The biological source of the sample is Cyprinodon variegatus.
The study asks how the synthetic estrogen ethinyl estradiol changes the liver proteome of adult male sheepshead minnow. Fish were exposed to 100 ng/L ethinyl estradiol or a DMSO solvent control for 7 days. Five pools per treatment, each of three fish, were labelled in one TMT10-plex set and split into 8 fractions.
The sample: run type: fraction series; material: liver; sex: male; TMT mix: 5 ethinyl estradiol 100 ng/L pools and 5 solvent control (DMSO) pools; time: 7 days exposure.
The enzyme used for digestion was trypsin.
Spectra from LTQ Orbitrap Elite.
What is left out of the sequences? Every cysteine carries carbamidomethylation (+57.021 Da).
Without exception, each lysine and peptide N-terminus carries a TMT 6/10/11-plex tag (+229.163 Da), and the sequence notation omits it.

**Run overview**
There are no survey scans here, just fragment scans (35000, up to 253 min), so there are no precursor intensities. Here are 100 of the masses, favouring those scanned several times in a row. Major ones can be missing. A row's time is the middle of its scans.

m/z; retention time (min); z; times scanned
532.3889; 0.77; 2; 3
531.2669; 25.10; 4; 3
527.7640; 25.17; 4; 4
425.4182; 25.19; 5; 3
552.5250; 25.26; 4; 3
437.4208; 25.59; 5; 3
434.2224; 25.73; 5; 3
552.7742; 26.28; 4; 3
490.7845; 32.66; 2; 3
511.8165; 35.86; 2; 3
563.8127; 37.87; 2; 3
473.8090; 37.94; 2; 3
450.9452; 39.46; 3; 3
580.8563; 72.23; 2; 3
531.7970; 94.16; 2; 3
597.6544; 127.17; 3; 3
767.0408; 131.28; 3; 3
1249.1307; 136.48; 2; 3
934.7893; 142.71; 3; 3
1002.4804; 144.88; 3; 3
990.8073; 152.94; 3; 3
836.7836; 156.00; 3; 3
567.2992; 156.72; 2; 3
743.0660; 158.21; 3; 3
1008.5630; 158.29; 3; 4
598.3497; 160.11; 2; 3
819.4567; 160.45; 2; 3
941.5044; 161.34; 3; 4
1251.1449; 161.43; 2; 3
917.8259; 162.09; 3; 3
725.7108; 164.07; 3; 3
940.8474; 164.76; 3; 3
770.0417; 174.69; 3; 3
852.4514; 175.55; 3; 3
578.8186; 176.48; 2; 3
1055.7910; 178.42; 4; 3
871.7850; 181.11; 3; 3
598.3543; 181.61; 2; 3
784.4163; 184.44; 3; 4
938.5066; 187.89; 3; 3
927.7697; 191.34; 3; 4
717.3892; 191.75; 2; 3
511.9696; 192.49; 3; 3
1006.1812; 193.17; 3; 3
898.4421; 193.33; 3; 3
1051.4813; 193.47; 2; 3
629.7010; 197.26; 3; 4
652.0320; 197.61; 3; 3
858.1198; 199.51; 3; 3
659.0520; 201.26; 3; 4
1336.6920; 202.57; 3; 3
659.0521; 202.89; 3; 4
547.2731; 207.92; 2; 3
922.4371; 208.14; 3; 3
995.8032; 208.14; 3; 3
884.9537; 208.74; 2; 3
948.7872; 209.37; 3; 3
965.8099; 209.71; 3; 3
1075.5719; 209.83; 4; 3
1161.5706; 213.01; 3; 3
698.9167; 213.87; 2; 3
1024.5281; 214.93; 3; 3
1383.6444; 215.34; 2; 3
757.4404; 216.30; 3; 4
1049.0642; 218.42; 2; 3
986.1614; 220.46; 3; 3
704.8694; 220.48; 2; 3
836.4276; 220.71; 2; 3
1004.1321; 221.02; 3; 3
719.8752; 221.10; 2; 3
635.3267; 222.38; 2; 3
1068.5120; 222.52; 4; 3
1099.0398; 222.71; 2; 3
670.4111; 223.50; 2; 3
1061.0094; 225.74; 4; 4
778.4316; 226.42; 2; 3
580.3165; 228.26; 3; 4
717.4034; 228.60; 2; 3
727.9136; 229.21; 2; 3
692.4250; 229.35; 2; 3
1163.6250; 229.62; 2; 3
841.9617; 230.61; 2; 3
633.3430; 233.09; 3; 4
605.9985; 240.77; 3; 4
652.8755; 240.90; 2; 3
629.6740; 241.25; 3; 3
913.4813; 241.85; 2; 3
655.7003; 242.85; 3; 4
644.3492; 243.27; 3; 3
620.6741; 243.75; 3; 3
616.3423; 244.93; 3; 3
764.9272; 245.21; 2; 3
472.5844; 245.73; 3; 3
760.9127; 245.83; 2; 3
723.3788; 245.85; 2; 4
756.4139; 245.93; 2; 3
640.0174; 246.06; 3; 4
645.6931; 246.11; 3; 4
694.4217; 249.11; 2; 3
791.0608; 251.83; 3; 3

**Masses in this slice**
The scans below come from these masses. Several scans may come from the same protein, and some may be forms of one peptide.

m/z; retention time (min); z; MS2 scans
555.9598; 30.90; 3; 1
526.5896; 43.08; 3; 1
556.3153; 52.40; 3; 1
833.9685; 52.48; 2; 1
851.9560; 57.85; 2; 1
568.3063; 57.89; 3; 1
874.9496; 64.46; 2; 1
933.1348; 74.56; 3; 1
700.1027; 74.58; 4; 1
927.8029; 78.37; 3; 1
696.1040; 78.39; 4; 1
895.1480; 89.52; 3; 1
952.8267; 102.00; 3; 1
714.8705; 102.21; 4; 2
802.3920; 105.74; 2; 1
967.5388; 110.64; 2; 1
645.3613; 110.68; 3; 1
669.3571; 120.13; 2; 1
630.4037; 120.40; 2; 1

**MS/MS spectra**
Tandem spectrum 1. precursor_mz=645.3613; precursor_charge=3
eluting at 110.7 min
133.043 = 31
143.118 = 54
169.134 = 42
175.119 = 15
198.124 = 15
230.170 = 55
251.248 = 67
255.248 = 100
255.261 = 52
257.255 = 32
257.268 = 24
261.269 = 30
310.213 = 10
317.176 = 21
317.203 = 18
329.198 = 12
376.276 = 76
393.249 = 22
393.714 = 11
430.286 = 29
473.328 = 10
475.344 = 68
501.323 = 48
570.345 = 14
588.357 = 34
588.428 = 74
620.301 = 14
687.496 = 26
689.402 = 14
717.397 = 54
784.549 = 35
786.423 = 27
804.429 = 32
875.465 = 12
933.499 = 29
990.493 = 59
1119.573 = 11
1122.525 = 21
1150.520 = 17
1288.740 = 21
Identified fragments:
* 376.276 = y1+ +K
* 475.344 = y2+ +V
* 588.428 = y3+ +L
* 687.496 = y4+ +V
* 784.549 = y5+ +P
* 317.203 = b1+ +S
* 430.286 = b2+ +L
* 501.323 = b3+ +A
* 588.357 = b4+ +S
* 717.397 = b5+ +E
* 804.429 = b6+ +S
* 875.465 = b7+ +A
* 990.493 = b8+ +D
* 1150.520 = b9+ +C
* 570.345 = b4-H2O+
* 786.423 = b6-H2O+
* 473.328 = a3+
* 689.402 = a5+
* 1122.525 = a9+
* 310.213 = internal PVL
* 133.043 = imm. C(cam)
* 230.170 = whole tag
Matches:
- SLASESADCPVLVK 99%

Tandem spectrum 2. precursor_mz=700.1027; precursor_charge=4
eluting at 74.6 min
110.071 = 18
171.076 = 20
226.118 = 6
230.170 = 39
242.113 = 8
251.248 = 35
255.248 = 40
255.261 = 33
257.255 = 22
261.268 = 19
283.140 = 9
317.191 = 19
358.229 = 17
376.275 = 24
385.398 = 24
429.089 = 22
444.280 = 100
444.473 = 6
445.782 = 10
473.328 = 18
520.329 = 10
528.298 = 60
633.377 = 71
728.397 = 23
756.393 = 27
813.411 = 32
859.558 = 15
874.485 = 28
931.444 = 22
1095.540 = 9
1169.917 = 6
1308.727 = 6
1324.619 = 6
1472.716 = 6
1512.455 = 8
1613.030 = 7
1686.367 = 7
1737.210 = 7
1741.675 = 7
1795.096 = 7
Identified fragments:
* 376.275 = y1+ +K
* 520.329 = y3+ +GS
* 633.377 = y4+ +P(ox)
* 317.191 = y4++
* 874.485 = y7+ +P(ox)GA
* 358.229 = b2+ +GA
* 528.298 = b4+ +P(ox)G
* 756.393 = b6+ +PM
* 813.411 = b7+ +G
* 1095.540 = b10+ +PQG
* 728.397 = a6+
* 242.113 = internal AP(ox)G
* 283.140 = internal GPQ
* 230.170 = whole tag
Matches:
- GAP(ox)GPMGPQGATGEAGTP(ox)GAP(ox)GAP(ox)GSK 40%
- something else 60%

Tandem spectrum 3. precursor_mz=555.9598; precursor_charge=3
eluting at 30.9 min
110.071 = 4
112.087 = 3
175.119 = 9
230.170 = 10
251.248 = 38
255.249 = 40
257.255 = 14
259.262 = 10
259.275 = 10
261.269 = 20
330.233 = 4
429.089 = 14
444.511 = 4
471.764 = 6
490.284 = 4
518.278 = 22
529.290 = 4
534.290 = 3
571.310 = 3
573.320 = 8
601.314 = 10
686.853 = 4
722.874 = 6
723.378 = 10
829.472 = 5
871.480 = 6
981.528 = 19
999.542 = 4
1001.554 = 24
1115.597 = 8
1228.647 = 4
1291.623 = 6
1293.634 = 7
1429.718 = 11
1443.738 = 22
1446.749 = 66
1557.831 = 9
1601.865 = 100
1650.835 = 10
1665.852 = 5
Identified fragments:
* 175.119 = y1+ +R
* 1001.554 = y7+
* 518.278 = b4+
* 871.480 = y6-NH3+
* 1228.647 = y10-CH4SO+
* 601.314 = b5-CH4SO+
* 490.284 = a4+
* 1665.852 = prec+
* 112.087 = imm. R-NH3
* 230.170 = whole tag
Matches:
- GSSGM(ox)P(ox)GP(ox)KGER 40%
- something else 60%

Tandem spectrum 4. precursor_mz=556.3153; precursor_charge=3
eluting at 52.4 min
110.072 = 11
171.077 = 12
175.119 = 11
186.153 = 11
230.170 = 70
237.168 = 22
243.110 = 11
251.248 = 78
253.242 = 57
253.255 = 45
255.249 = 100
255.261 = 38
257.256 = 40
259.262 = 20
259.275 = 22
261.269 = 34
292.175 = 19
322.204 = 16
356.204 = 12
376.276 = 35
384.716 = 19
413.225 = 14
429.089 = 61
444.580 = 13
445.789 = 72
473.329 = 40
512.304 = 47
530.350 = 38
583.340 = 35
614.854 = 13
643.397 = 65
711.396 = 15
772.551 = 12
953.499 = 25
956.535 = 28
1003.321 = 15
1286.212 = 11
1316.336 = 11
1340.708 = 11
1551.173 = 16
Identified fragments:
* 376.276 = y1+ +K
* 473.329 = y2+ +P
* 237.168 = y2++
* 530.350 = y3+ +G
* 643.397 = y4+ +P(ox)
* 322.204 = y4++
* 956.535 = y9+
* 512.304 = b4+
* 583.340 = b5+ +A
* 711.396 = b6+ +Q
* 953.499 = b10+
* 243.110 = internal QGG
* 230.170 = whole tag
Matches:
- GPAGAQGGAGAP(ox)GPK 90%

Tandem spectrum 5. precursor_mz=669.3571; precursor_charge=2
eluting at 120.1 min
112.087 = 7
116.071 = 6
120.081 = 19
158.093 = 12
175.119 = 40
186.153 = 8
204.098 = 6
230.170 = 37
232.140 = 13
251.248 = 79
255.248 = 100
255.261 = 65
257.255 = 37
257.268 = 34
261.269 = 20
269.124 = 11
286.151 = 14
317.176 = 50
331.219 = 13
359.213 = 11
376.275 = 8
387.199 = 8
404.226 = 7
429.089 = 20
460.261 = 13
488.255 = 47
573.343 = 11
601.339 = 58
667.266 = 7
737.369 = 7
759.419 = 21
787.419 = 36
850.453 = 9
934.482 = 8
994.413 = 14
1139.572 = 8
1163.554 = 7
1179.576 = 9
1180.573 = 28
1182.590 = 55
Identified fragments:
* 175.119 = y1+ +R
* 404.226 = y3+ +TQ
* 737.369 = y5+ +WF
* 850.453 = y6+ +L
* 359.213 = b1+ +E
* 488.255 = b2+ +E
* 601.339 = b3+ +L
* 787.419 = b4+ +W
* 934.482 = b5+ +F
* 158.093 = y1-NH3+
* 286.151 = y2-NH3+
* 387.199 = y3-NH3+
* 331.219 = a1+
* 460.261 = a2+
* 573.343 = a3+
* 759.419 = a4+
* 112.087 = imm. R-NH3
* 120.081 = imm. F
* 230.170 = whole tag
Matches:
- EELWFTQR 99%

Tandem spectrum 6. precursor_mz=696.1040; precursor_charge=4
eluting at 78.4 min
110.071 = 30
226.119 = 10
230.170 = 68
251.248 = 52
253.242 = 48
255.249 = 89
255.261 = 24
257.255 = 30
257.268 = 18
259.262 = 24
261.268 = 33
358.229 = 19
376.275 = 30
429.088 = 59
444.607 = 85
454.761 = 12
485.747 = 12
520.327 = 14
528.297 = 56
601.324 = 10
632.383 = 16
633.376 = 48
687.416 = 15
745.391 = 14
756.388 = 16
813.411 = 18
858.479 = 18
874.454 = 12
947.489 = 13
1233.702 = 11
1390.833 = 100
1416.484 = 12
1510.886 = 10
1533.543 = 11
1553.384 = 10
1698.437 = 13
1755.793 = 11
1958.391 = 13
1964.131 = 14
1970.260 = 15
Identified fragments:
* 376.275 = y1+ +K
* 520.327 = y3+ +GS
* 633.376 = y4+ +P(ox)
* 858.479 = y7+ +PGA
* 358.229 = b2+ +GA
* 528.297 = b4+ +P(ox)G
* 756.388 = b6+ +PM
* 813.411 = b7+ +G
* 230.170 = whole tag
Matches:
- GAP(ox)GPMGPQGATGEAGTP(ox)GAPGAP(ox)GSK 35%
- something else 65%

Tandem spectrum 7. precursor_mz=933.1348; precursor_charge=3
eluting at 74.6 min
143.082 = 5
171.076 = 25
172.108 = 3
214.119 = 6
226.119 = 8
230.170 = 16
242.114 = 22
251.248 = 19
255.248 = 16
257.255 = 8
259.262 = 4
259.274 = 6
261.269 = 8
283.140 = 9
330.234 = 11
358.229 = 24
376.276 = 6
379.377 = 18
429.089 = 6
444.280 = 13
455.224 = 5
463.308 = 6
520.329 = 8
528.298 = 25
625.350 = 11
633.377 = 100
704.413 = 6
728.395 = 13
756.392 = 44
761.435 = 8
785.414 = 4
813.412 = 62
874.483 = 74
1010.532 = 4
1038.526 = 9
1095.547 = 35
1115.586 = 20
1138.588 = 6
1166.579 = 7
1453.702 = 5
Identified fragments:
* 376.276 = y1+ +K
* 463.308 = y2+ +S
* 520.329 = y3+ +G
* 633.377 = y4+ +P(ox)
* 704.413 = y5+ +A
* 761.435 = y6+ +G
* 874.483 = y7+ +P(ox)
* 1115.586 = y10+ +P(ox)GA
* 358.229 = b2+ +GA
* 528.298 = b4+ +P(ox)G
* 625.350 = b5+ +P
* 756.392 = b6+ +M
* 813.412 = b7+ +G
* 1038.526 = b9+ +PQ
* 1095.547 = b10+ +G
* 1166.579 = b11+ +A
* 1453.702 = b14+ +TGE
* 330.234 = a2+
* 728.395 = a6+
* 785.414 = a7+
* 1010.532 = a9+
* 1138.588 = a11+
* 143.082 = internal P(ox)G-CO
* 171.076 = internal P(ox)G
* 226.119 = internal PQ
* 242.114 = internal AP(ox)G
* 283.140 = internal GPQ
* 455.224 = internal PQGAT
* 230.170 = whole tag
Matches:
- GAP(ox)GPMGPQGATGEAGTP(ox)GAP(ox)GAP(ox)GSK 75%
- something else 25%

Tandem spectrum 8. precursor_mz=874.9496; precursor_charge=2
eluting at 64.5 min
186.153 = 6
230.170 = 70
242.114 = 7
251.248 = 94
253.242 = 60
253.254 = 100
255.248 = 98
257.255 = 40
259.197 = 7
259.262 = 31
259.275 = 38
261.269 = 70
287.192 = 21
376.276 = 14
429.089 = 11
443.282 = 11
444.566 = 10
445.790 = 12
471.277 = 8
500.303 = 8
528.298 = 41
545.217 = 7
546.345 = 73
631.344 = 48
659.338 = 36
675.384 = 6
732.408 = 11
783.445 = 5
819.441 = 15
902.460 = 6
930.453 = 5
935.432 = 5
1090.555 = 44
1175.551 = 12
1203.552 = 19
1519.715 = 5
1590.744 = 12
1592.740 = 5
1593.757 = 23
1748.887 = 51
Identified fragments:
* 376.276 = y1+ +K
* 546.345 = y3+ +P(ox)G
* 675.384 = y4+ +E
* 732.408 = y5+ +G
* 819.441 = y6+ +S
* 1090.555 = y9+ +P(ox)GT
* 287.192 = b1+ +G
* 471.277 = b3+ +PS
* 528.298 = b4+ +G
* 659.338 = b5+ +M
* 930.453 = b8+ +P(ox)GT
* 1203.552 = b11+ +SGE
* 259.197 = a1+
* 443.282 = a3+
* 500.303 = a4+
* 631.344 = a5+
* 902.460 = a8+
* 1175.551 = a11+
* 1748.887 = prec+
* 242.114 = internal PSG
* 545.217 = internal P(ox)GTSGE
* 230.170 = whole tag
Matches:
- GPSGMP(ox)GTSGEP(ox)GK 70%
- something else 30%

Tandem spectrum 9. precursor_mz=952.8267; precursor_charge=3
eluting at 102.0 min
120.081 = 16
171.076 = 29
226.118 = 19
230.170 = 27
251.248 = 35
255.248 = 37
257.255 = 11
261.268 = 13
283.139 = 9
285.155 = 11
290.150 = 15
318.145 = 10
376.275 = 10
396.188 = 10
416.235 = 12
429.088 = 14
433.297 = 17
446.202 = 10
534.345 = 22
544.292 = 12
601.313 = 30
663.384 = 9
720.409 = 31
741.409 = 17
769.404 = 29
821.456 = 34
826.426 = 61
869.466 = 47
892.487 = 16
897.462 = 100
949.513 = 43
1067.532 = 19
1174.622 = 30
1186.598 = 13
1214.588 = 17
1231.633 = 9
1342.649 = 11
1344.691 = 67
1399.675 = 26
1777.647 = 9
Identified fragments:
* 376.275 = y1+ +K
* 433.297 = y2+ +G
* 534.345 = y3+ +T
* 663.384 = y4+ +E
* 720.409 = y5+ +G
* 821.456 = y6+ +T
* 892.487 = y7+ +A
* 949.513 = y8+ +G
* 1174.622 = y10+ +PQ
* 1231.633 = y11+ +G
* 1344.691 = y12+ +P(ox)
* 416.235 = b2+ +GE
* 544.292 = b3+ +Q
* 601.313 = b4+ +G
* 769.404 = b6+ +PA
* 826.426 = b7+ +G
* 897.462 = b8+ +A
* 1067.532 = b10+ +P(ox)G
* 1214.588 = b11+ +F
* 1342.649 = b12+ +Q
* 1399.675 = b13+ +G
* 741.409 = a6+
* 869.466 = a8+
* 1186.598 = a11+
* 171.076 = internal P(ox)G
* 226.118 = internal PQ
* 283.139 = internal QGP
* 318.145 = internal P(ox)GF
* 396.188 = internal P(ox)GPQ
* 446.202 = internal P(ox)GFQ
* 120.081 = imm. F
* 230.170 = whole tag
Matches:
- GEQGPAGAP(ox)GFQGLP(ox)GPQGATGETGK 75%
- something else 25%

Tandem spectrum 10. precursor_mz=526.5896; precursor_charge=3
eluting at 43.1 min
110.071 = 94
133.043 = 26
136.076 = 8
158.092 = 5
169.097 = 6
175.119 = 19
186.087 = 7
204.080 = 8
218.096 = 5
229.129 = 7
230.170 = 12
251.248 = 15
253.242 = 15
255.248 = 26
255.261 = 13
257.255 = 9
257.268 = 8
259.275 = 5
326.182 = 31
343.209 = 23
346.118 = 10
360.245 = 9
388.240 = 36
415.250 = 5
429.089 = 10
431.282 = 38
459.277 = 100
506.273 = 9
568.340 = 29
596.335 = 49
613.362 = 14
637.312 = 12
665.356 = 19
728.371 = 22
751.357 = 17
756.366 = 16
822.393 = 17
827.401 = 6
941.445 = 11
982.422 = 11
Identified fragments:
* 175.119 = y1+ +R
* 343.209 = y3+ +PA
* 506.273 = y4+ +Y
* 637.312 = y5+ +M
* 751.357 = y6+ +N
* 822.393 = y7+ +A
* 982.422 = y8+ +C
* 388.240 = b2+ +GT
* 459.277 = b3+ +A
* 596.335 = b4+ +H
* 756.366 = b5+ +C
* 827.401 = b6+ +A
* 941.445 = b7+ +N
* 158.092 = y1-NH3+
* 229.129 = y2-NH3+
* 326.182 = y3-NH3+
* 360.245 = a2+
* 431.282 = a3+
* 568.340 = a4+
* 728.371 = a5+
* 169.097 = internal PA
* 186.087 = internal AN
* 346.118 = internal CAN
* 110.071 = imm. H
* 133.043 = imm. C(cam)
* 136.076 = imm. Y
* 230.170 = whole tag
Matches:
- GTAHCANMYPAR 99%

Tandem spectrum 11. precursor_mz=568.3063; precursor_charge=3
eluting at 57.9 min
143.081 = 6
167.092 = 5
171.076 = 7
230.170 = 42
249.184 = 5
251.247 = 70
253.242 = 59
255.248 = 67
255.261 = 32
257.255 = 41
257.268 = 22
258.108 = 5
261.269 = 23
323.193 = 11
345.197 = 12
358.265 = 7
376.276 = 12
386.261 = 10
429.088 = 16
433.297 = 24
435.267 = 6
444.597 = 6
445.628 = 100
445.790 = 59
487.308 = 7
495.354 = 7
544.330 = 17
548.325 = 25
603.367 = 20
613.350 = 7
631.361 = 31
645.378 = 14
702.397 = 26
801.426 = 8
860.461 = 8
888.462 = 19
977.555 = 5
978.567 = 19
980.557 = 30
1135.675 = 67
Identified fragments:
* 376.276 = y1+ +K
* 433.297 = y2+ +G
* 548.325 = y3+ +D
* 645.378 = y4+ +P
* 323.193 = y4++
* 702.397 = y5+ +G
* 386.261 = b2+ +GV
* 487.308 = b3+ +T
* 544.330 = b4+ +G
* 631.361 = b5+ +S
* 801.426 = b7+ +P(ox)G
* 888.462 = b8+ +S
* 613.350 = b5-H2O+
* 358.265 = a2+
* 603.367 = a5+
* 258.108 = internal GSP(ox)
* 230.170 = whole tag
Matches:
- GVTGSP(ox)GSP(ox)GPDGK 75%
- something else 25%

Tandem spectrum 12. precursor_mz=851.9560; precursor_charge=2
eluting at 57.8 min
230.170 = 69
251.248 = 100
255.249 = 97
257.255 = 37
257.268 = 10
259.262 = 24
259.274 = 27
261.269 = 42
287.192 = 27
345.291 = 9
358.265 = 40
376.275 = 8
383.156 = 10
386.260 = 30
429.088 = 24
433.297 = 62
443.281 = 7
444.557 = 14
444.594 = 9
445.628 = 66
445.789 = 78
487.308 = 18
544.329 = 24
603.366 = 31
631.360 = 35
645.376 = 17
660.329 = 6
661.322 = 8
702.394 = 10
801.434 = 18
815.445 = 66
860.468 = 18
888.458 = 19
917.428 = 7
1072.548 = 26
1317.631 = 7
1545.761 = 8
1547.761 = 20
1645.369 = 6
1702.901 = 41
Identified fragments:
* 376.275 = y1+ +K
* 433.297 = y2+ +G
* 645.376 = y4+ +PD
* 702.394 = y5+ +G
* 815.445 = y6+ +P(ox)
* 1072.548 = y9+ +P(ox)GS
* 287.192 = b1+ +G
* 386.260 = b2+ +V
* 487.308 = b3+ +T
* 544.329 = b4+ +G
* 631.360 = b5+ +S
* 801.434 = b7+ +P(ox)G
* 888.458 = b8+ +S
* 358.265 = a2+
* 603.366 = a5+
* 860.468 = a8+
* 1702.901 = prec+
* 383.156 = internal P(ox)GPD
* 230.170 = whole tag
Matches:
- GVTGSP(ox)GSP(ox)GPDGK 75%
- something else 25%

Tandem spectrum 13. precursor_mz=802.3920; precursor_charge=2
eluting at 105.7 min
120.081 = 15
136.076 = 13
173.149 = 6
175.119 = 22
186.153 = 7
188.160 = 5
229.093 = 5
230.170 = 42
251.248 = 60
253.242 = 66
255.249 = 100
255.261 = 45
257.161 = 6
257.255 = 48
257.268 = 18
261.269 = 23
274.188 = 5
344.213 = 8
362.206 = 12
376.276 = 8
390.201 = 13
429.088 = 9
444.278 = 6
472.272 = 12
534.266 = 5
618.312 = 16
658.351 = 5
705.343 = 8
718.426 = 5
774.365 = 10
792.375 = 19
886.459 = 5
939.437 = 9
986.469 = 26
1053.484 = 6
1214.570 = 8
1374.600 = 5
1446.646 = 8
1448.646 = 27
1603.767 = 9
Identified fragments:
* 175.119 = y1+ +R
* 274.188 = y2+ +V
* 986.469 = y8+
* 1214.570 = y10+ +LD
* 390.201 = b1+ +C
* 618.312 = b3+ +LD
* 705.343 = b4+ +S
* 792.375 = b5+ +S
* 939.437 = b6+ +F
* 1053.484 = b7+ +N
* 257.161 = y2-NH3+
* 534.266 = y4-NH3+
* 774.365 = b5-H2O+
* 362.206 = a1+
* 1603.767 = prec+
* 120.081 = imm. F
* 136.076 = imm. Y
* 230.170 = whole tag
Matches:
- CLDSSFNNYVR 99%

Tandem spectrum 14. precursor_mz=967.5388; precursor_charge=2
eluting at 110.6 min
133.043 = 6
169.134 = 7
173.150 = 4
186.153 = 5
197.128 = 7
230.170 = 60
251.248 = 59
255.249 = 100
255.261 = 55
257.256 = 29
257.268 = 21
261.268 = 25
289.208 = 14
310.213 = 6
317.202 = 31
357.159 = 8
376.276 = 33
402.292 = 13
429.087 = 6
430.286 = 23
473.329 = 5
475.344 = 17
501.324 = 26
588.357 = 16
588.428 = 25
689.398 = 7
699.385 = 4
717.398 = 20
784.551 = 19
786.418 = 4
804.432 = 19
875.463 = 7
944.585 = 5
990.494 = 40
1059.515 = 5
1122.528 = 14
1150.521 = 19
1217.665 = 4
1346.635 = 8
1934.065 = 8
The same neutral mass as scan 1, at another charge and at about the same time. The peaks in common include that scan's b6+, b7+, b8+, b9+, y1+, y2+, y3+ and y5+.
Identified fragments:
* 376.276 = y1+ +K
* 475.344 = y2+ +V
* 588.428 = y3+ +L
* 784.551 = y5+ +PV
* 944.585 = y6+ +C
* 317.202 = b1+ +S
* 430.286 = b2+ +L
* 501.324 = b3+ +A
* 588.357 = b4+ +S
* 717.398 = b5+ +E
* 804.432 = b6+ +S
* 875.463 = b7+ +A
* 990.494 = b8+ +D
* 1150.521 = b9+ +C
* 1346.635 = b11+ +PV
* 699.385 = b5-H2O+
* 786.418 = b6-H2O+
* 289.208 = a1+
* 402.292 = a2+
* 473.329 = a3+
* 1122.528 = a9+
* 1934.065 = prec+
* 169.134 = internal PV-CO
* 197.128 = internal PV
* 310.213 = internal PVL
* 357.159 = internal CPV
* 133.043 = imm. C(cam)
* 230.170 = whole tag
Matches:
- SLASESADCPVLVK 99%

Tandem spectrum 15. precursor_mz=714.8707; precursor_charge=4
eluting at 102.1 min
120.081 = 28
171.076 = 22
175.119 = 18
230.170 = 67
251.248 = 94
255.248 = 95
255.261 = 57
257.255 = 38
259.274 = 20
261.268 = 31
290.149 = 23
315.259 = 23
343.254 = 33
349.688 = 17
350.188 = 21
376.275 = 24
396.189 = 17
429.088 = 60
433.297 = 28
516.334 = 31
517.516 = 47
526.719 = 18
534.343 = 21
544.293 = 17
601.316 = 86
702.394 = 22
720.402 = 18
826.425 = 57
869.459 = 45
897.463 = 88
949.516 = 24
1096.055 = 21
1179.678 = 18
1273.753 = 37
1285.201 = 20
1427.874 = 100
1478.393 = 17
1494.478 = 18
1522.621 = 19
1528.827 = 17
Identified fragments:
* 376.275 = y1+ +K
* 433.297 = y2+ +G
* 534.343 = y3+ +T
* 720.402 = y5+ +GE
* 949.516 = y8+ +GAT
* 544.293 = b3+ +GEQ
* 601.316 = b4+ +G
* 826.425 = b7+ +PAG
* 897.463 = b8+ +A
* 516.334 = y3-H2O+
* 702.394 = y5-H2O+
* 396.189 = internal P(ox)GPQ
* 120.081 = imm. F
* 230.170 = whole tag
Matches:
- GEQGPAGAP(ox)GFQGLP(ox)GPQGATGETGK 30%
- something else 70%

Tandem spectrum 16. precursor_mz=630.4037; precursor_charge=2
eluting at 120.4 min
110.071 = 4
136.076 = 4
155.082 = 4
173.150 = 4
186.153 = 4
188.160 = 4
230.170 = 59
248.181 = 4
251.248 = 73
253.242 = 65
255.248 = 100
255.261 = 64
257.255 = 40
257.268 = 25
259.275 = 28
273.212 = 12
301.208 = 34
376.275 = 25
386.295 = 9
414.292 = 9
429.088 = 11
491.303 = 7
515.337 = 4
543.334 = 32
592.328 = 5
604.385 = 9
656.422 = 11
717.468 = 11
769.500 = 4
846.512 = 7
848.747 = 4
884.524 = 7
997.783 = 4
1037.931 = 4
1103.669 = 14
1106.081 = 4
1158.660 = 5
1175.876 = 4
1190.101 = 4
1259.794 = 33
Identified fragments:
* 376.275 = y1+ +K
* 491.303 = y2+ +D
* 604.385 = y3+ +L
* 717.468 = y4+ +L
* 846.512 = y5+ +E
* 301.208 = b1+ +A
* 414.292 = b2+ +I
* 543.334 = b3+ +E
* 656.422 = b4+ +L
* 769.500 = b5+ +L
* 884.524 = b6+ +D
* 273.212 = a1+
* 386.295 = a2+
* 515.337 = a3+
* 1259.794 = prec+
* 230.170 = whole tag
Matches:
- AIELLDK 90%

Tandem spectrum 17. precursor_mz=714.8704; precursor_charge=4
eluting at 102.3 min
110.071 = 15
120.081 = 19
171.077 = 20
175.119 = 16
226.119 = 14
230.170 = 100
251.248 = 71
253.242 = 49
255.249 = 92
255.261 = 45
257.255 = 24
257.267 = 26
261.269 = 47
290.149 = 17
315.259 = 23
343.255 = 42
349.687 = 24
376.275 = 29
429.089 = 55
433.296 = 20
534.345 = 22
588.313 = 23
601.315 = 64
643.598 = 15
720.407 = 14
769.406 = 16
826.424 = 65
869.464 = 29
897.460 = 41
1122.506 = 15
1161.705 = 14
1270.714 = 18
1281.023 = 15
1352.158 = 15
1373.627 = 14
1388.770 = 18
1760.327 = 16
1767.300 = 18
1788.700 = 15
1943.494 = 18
Identified fragments:
* 376.275 = y1+ +K
* 433.296 = y2+ +G
* 534.345 = y3+ +T
* 720.407 = y5+ +GE
* 601.315 = b4+
* 769.406 = b6+ +PA
* 826.424 = b7+ +G
* 897.460 = b8+ +A
* 869.464 = a8+
* 226.119 = internal GPA
* 120.081 = imm. F
* 230.170 = whole tag
Matches:
- GEQGPAGAP(ox)GFQGLP(ox)GPQGATGETGK 30%
- something else 70%

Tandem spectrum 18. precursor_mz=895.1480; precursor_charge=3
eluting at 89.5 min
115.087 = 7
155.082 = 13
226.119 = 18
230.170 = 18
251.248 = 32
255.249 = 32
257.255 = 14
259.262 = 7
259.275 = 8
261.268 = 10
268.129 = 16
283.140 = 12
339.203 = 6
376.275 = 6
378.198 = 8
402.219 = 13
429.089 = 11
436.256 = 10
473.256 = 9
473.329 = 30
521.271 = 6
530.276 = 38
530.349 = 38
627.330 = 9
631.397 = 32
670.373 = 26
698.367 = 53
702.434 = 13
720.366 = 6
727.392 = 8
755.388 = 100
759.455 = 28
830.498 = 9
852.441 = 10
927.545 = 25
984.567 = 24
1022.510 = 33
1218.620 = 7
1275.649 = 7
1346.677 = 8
Identified fragments:
* 376.275 = y1+ +K
* 473.329 = y2+ +P
* 530.349 = y3+ +G
* 631.397 = y4+ +T
* 702.434 = y5+ +A
* 759.455 = y6+ +G
* 830.498 = y7+ +A
* 927.545 = y8+ +P
* 984.567 = y9+ +G
* 402.219 = b2+ +GD
* 473.256 = b3+ +A
* 530.276 = b4+ +G
* 627.330 = b5+ +P
* 698.367 = b6+ +A
* 755.388 = b7+ +G
* 852.441 = b8+ +P
* 1022.510 = b10+ +P(ox)G
* 1218.620 = b12+ +PV
* 1275.649 = b13+ +G
* 1346.677 = b14+ +A
* 670.373 = a6+
* 727.392 = a7+
* 155.082 = internal GP
* 226.119 = internal PQ
* 268.129 = internal GPP(ox)
* 283.140 = internal GPQ
* 521.271 = internal PP(ox)GPVG
* 230.170 = whole tag
Matches:
- GDAGPAGPP(ox)GPVGAAGPQGPAGATGPK 75%
- something else 25%

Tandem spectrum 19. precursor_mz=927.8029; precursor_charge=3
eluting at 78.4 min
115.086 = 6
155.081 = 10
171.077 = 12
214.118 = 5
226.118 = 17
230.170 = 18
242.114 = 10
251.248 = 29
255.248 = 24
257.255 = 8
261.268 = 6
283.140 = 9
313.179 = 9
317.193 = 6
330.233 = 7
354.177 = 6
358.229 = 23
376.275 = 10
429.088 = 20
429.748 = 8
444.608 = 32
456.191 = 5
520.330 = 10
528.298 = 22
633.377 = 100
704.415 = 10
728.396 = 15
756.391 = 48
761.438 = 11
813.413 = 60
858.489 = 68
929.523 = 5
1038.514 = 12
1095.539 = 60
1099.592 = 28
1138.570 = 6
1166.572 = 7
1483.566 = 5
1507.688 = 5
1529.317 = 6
Identified fragments:
* 376.275 = y1+ +K
* 520.330 = y3+ +GS
* 633.377 = y4+ +P(ox)
* 317.193 = y4++
* 704.415 = y5+ +A
* 761.438 = y6+ +G
* 858.489 = y7+ +P
* 429.748 = y7++
* 929.523 = y8+ +A
* 1099.592 = y10+ +P(ox)G
* 358.229 = b2+ +GA
* 528.298 = b4+ +P(ox)G
* 756.391 = b6+ +PM
* 813.413 = b7+ +G
* 1038.514 = b9+ +PQ
* 1095.539 = b10+ +G
* 1166.572 = b11+ +A
* 330.233 = a2+
* 728.396 = a6+
* 155.081 = internal GP
* 171.077 = internal P(ox)G
* 226.118 = internal PQ
* 242.114 = internal AP(ox)G
* 283.140 = internal GPQ
* 354.177 = internal PQGA
* 456.191 = internal P(ox)GPMG
* 230.170 = whole tag
Matches:
- GAP(ox)GPMGPQGATGEAGTP(ox)GAPGAP(ox)GSK 75%
- something else 25%

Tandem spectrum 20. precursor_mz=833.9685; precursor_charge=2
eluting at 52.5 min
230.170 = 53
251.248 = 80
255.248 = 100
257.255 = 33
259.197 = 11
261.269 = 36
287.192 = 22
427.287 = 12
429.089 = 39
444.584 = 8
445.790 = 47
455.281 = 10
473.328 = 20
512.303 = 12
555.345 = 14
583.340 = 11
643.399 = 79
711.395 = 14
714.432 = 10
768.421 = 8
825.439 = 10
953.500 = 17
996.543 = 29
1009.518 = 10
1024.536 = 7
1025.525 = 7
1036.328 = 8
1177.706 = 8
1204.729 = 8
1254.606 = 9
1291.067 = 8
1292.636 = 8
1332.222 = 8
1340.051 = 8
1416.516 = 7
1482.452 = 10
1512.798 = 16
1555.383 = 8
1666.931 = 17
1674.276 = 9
Same neutral mass as scan 4, in a different charge state and at about the same time. The peaks in common include that scan's b4+, b5+, b6+, b10+, y2+ and y4+.
Identified fragments:
* 473.328 = y2+ +PK
* 643.399 = y4+ +P(ox)G
* 714.432 = y5+ +A
* 287.192 = b1+ +G
* 455.281 = b3+ +PA
* 512.303 = b4+ +G
* 583.340 = b5+ +A
* 711.395 = b6+ +Q
* 768.421 = b7+ +G
* 825.439 = b8+ +G
* 953.500 = b10+ +AG
* 1024.536 = b11+ +A
* 259.197 = a1+
* 427.287 = a3+
* 555.345 = a5+
* 996.543 = a11+
* 1666.931 = prec+
* 230.170 = whole tag
Matches:
- GPAGAQGGAGAP(ox)GPK 75%
- something else 25%

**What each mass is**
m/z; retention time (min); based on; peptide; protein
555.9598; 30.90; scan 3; GSSGM(ox)P(ox)GP(ox)KGER (only a guess); Collagen, type I, alpha 1b (A0A3Q2E2Q0), if the peptide is right
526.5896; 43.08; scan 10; GTAHCANMYPAR; Serine protease 59, putative (A0A3Q2FIF7)
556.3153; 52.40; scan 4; GPAGAQGGAGAP(ox)GPK; Collagen, type I, alpha 1b (A0A3Q2E2Q0)
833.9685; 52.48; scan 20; GPAGAQGGAGAP(ox)GPK (uncertain); Collagen, type I, alpha 1b (A0A3Q2E2Q0), if the peptide is right
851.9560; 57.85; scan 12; GVTGSP(ox)GSP(ox)GPDGK (uncertain); Collagen, type I, alpha 1b (A0A3Q2E2Q0), if the peptide is right
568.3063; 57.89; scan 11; GVTGSP(ox)GSP(ox)GPDGK (uncertain); Collagen, type I, alpha 1b (A0A3Q2E2Q0), if the peptide is right
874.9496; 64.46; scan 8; GPSGMP(ox)GTSGEP(ox)GK (uncertain); Collagen, type I, alpha 1b (A0A3Q2E2Q0), if the peptide is right
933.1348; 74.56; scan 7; GAP(ox)GPMGPQGATGEAGTP(ox)GAP(ox)GAP(ox)GSK (uncertain); Collagen, type I, alpha 1b (A0A3Q2E2Q0), if the peptide is right
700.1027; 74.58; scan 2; GAP(ox)GPMGPQGATGEAGTP(ox)GAP(ox)GAP(ox)GSK (only a guess); Collagen, type I, alpha 1b (A0A3Q2E2Q0), if the peptide is right
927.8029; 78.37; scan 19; GAP(ox)GPMGPQGATGEAGTP(ox)GAPGAP(ox)GSK (uncertain); Collagen, type I, alpha 1b (A0A3Q2E2Q0), if the peptide is right
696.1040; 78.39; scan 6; GAP(ox)GPMGPQGATGEAGTP(ox)GAPGAP(ox)GSK (only a guess); Collagen, type I, alpha 1b (A0A3Q2E2Q0), if the peptide is right
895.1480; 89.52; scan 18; GDAGPAGPP(ox)GPVGAAGPQGPAGATGPK (uncertain); Collagen, type I, alpha 1b (A0A3Q2E2Q0), if the peptide is right
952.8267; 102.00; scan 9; GEQGPAGAP(ox)GFQGLP(ox)GPQGATGETGK (uncertain); Collagen, type I, alpha 1b (A0A3Q2E2Q0), if the peptide is right
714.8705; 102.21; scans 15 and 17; GEQGPAGAP(ox)GFQGLP(ox)GPQGATGETGK (only a guess); Collagen, type I, alpha 1b (A0A3Q2E2Q0), if the peptide is right
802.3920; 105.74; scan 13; CLDSSFNNYVR; Serine protease 59, putative (A0A3Q2FIF7)
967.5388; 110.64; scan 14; SLASESADCPVLVK; Serine protease 59, putative (A0A3Q2FIF7)
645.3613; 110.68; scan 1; SLASESADCPVLVK; Serine protease 59, putative (A0A3Q2FIF7)
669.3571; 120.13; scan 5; EELWFTQR; Serine protease 59, putative (A0A3Q2FIF7)
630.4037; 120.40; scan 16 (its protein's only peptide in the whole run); AIELLDK; Protein lin-7 homolog (A0A3Q2D4U0) (rests on one peptide)

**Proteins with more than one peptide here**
- Scans 1, 5, 10, 13 and 14: 4 peptides of Serine protease 59, putative (A0A3Q2FIF7). These scans cover residues 38-45, 195-208, 313-323 and 436-447 of its 471 residues.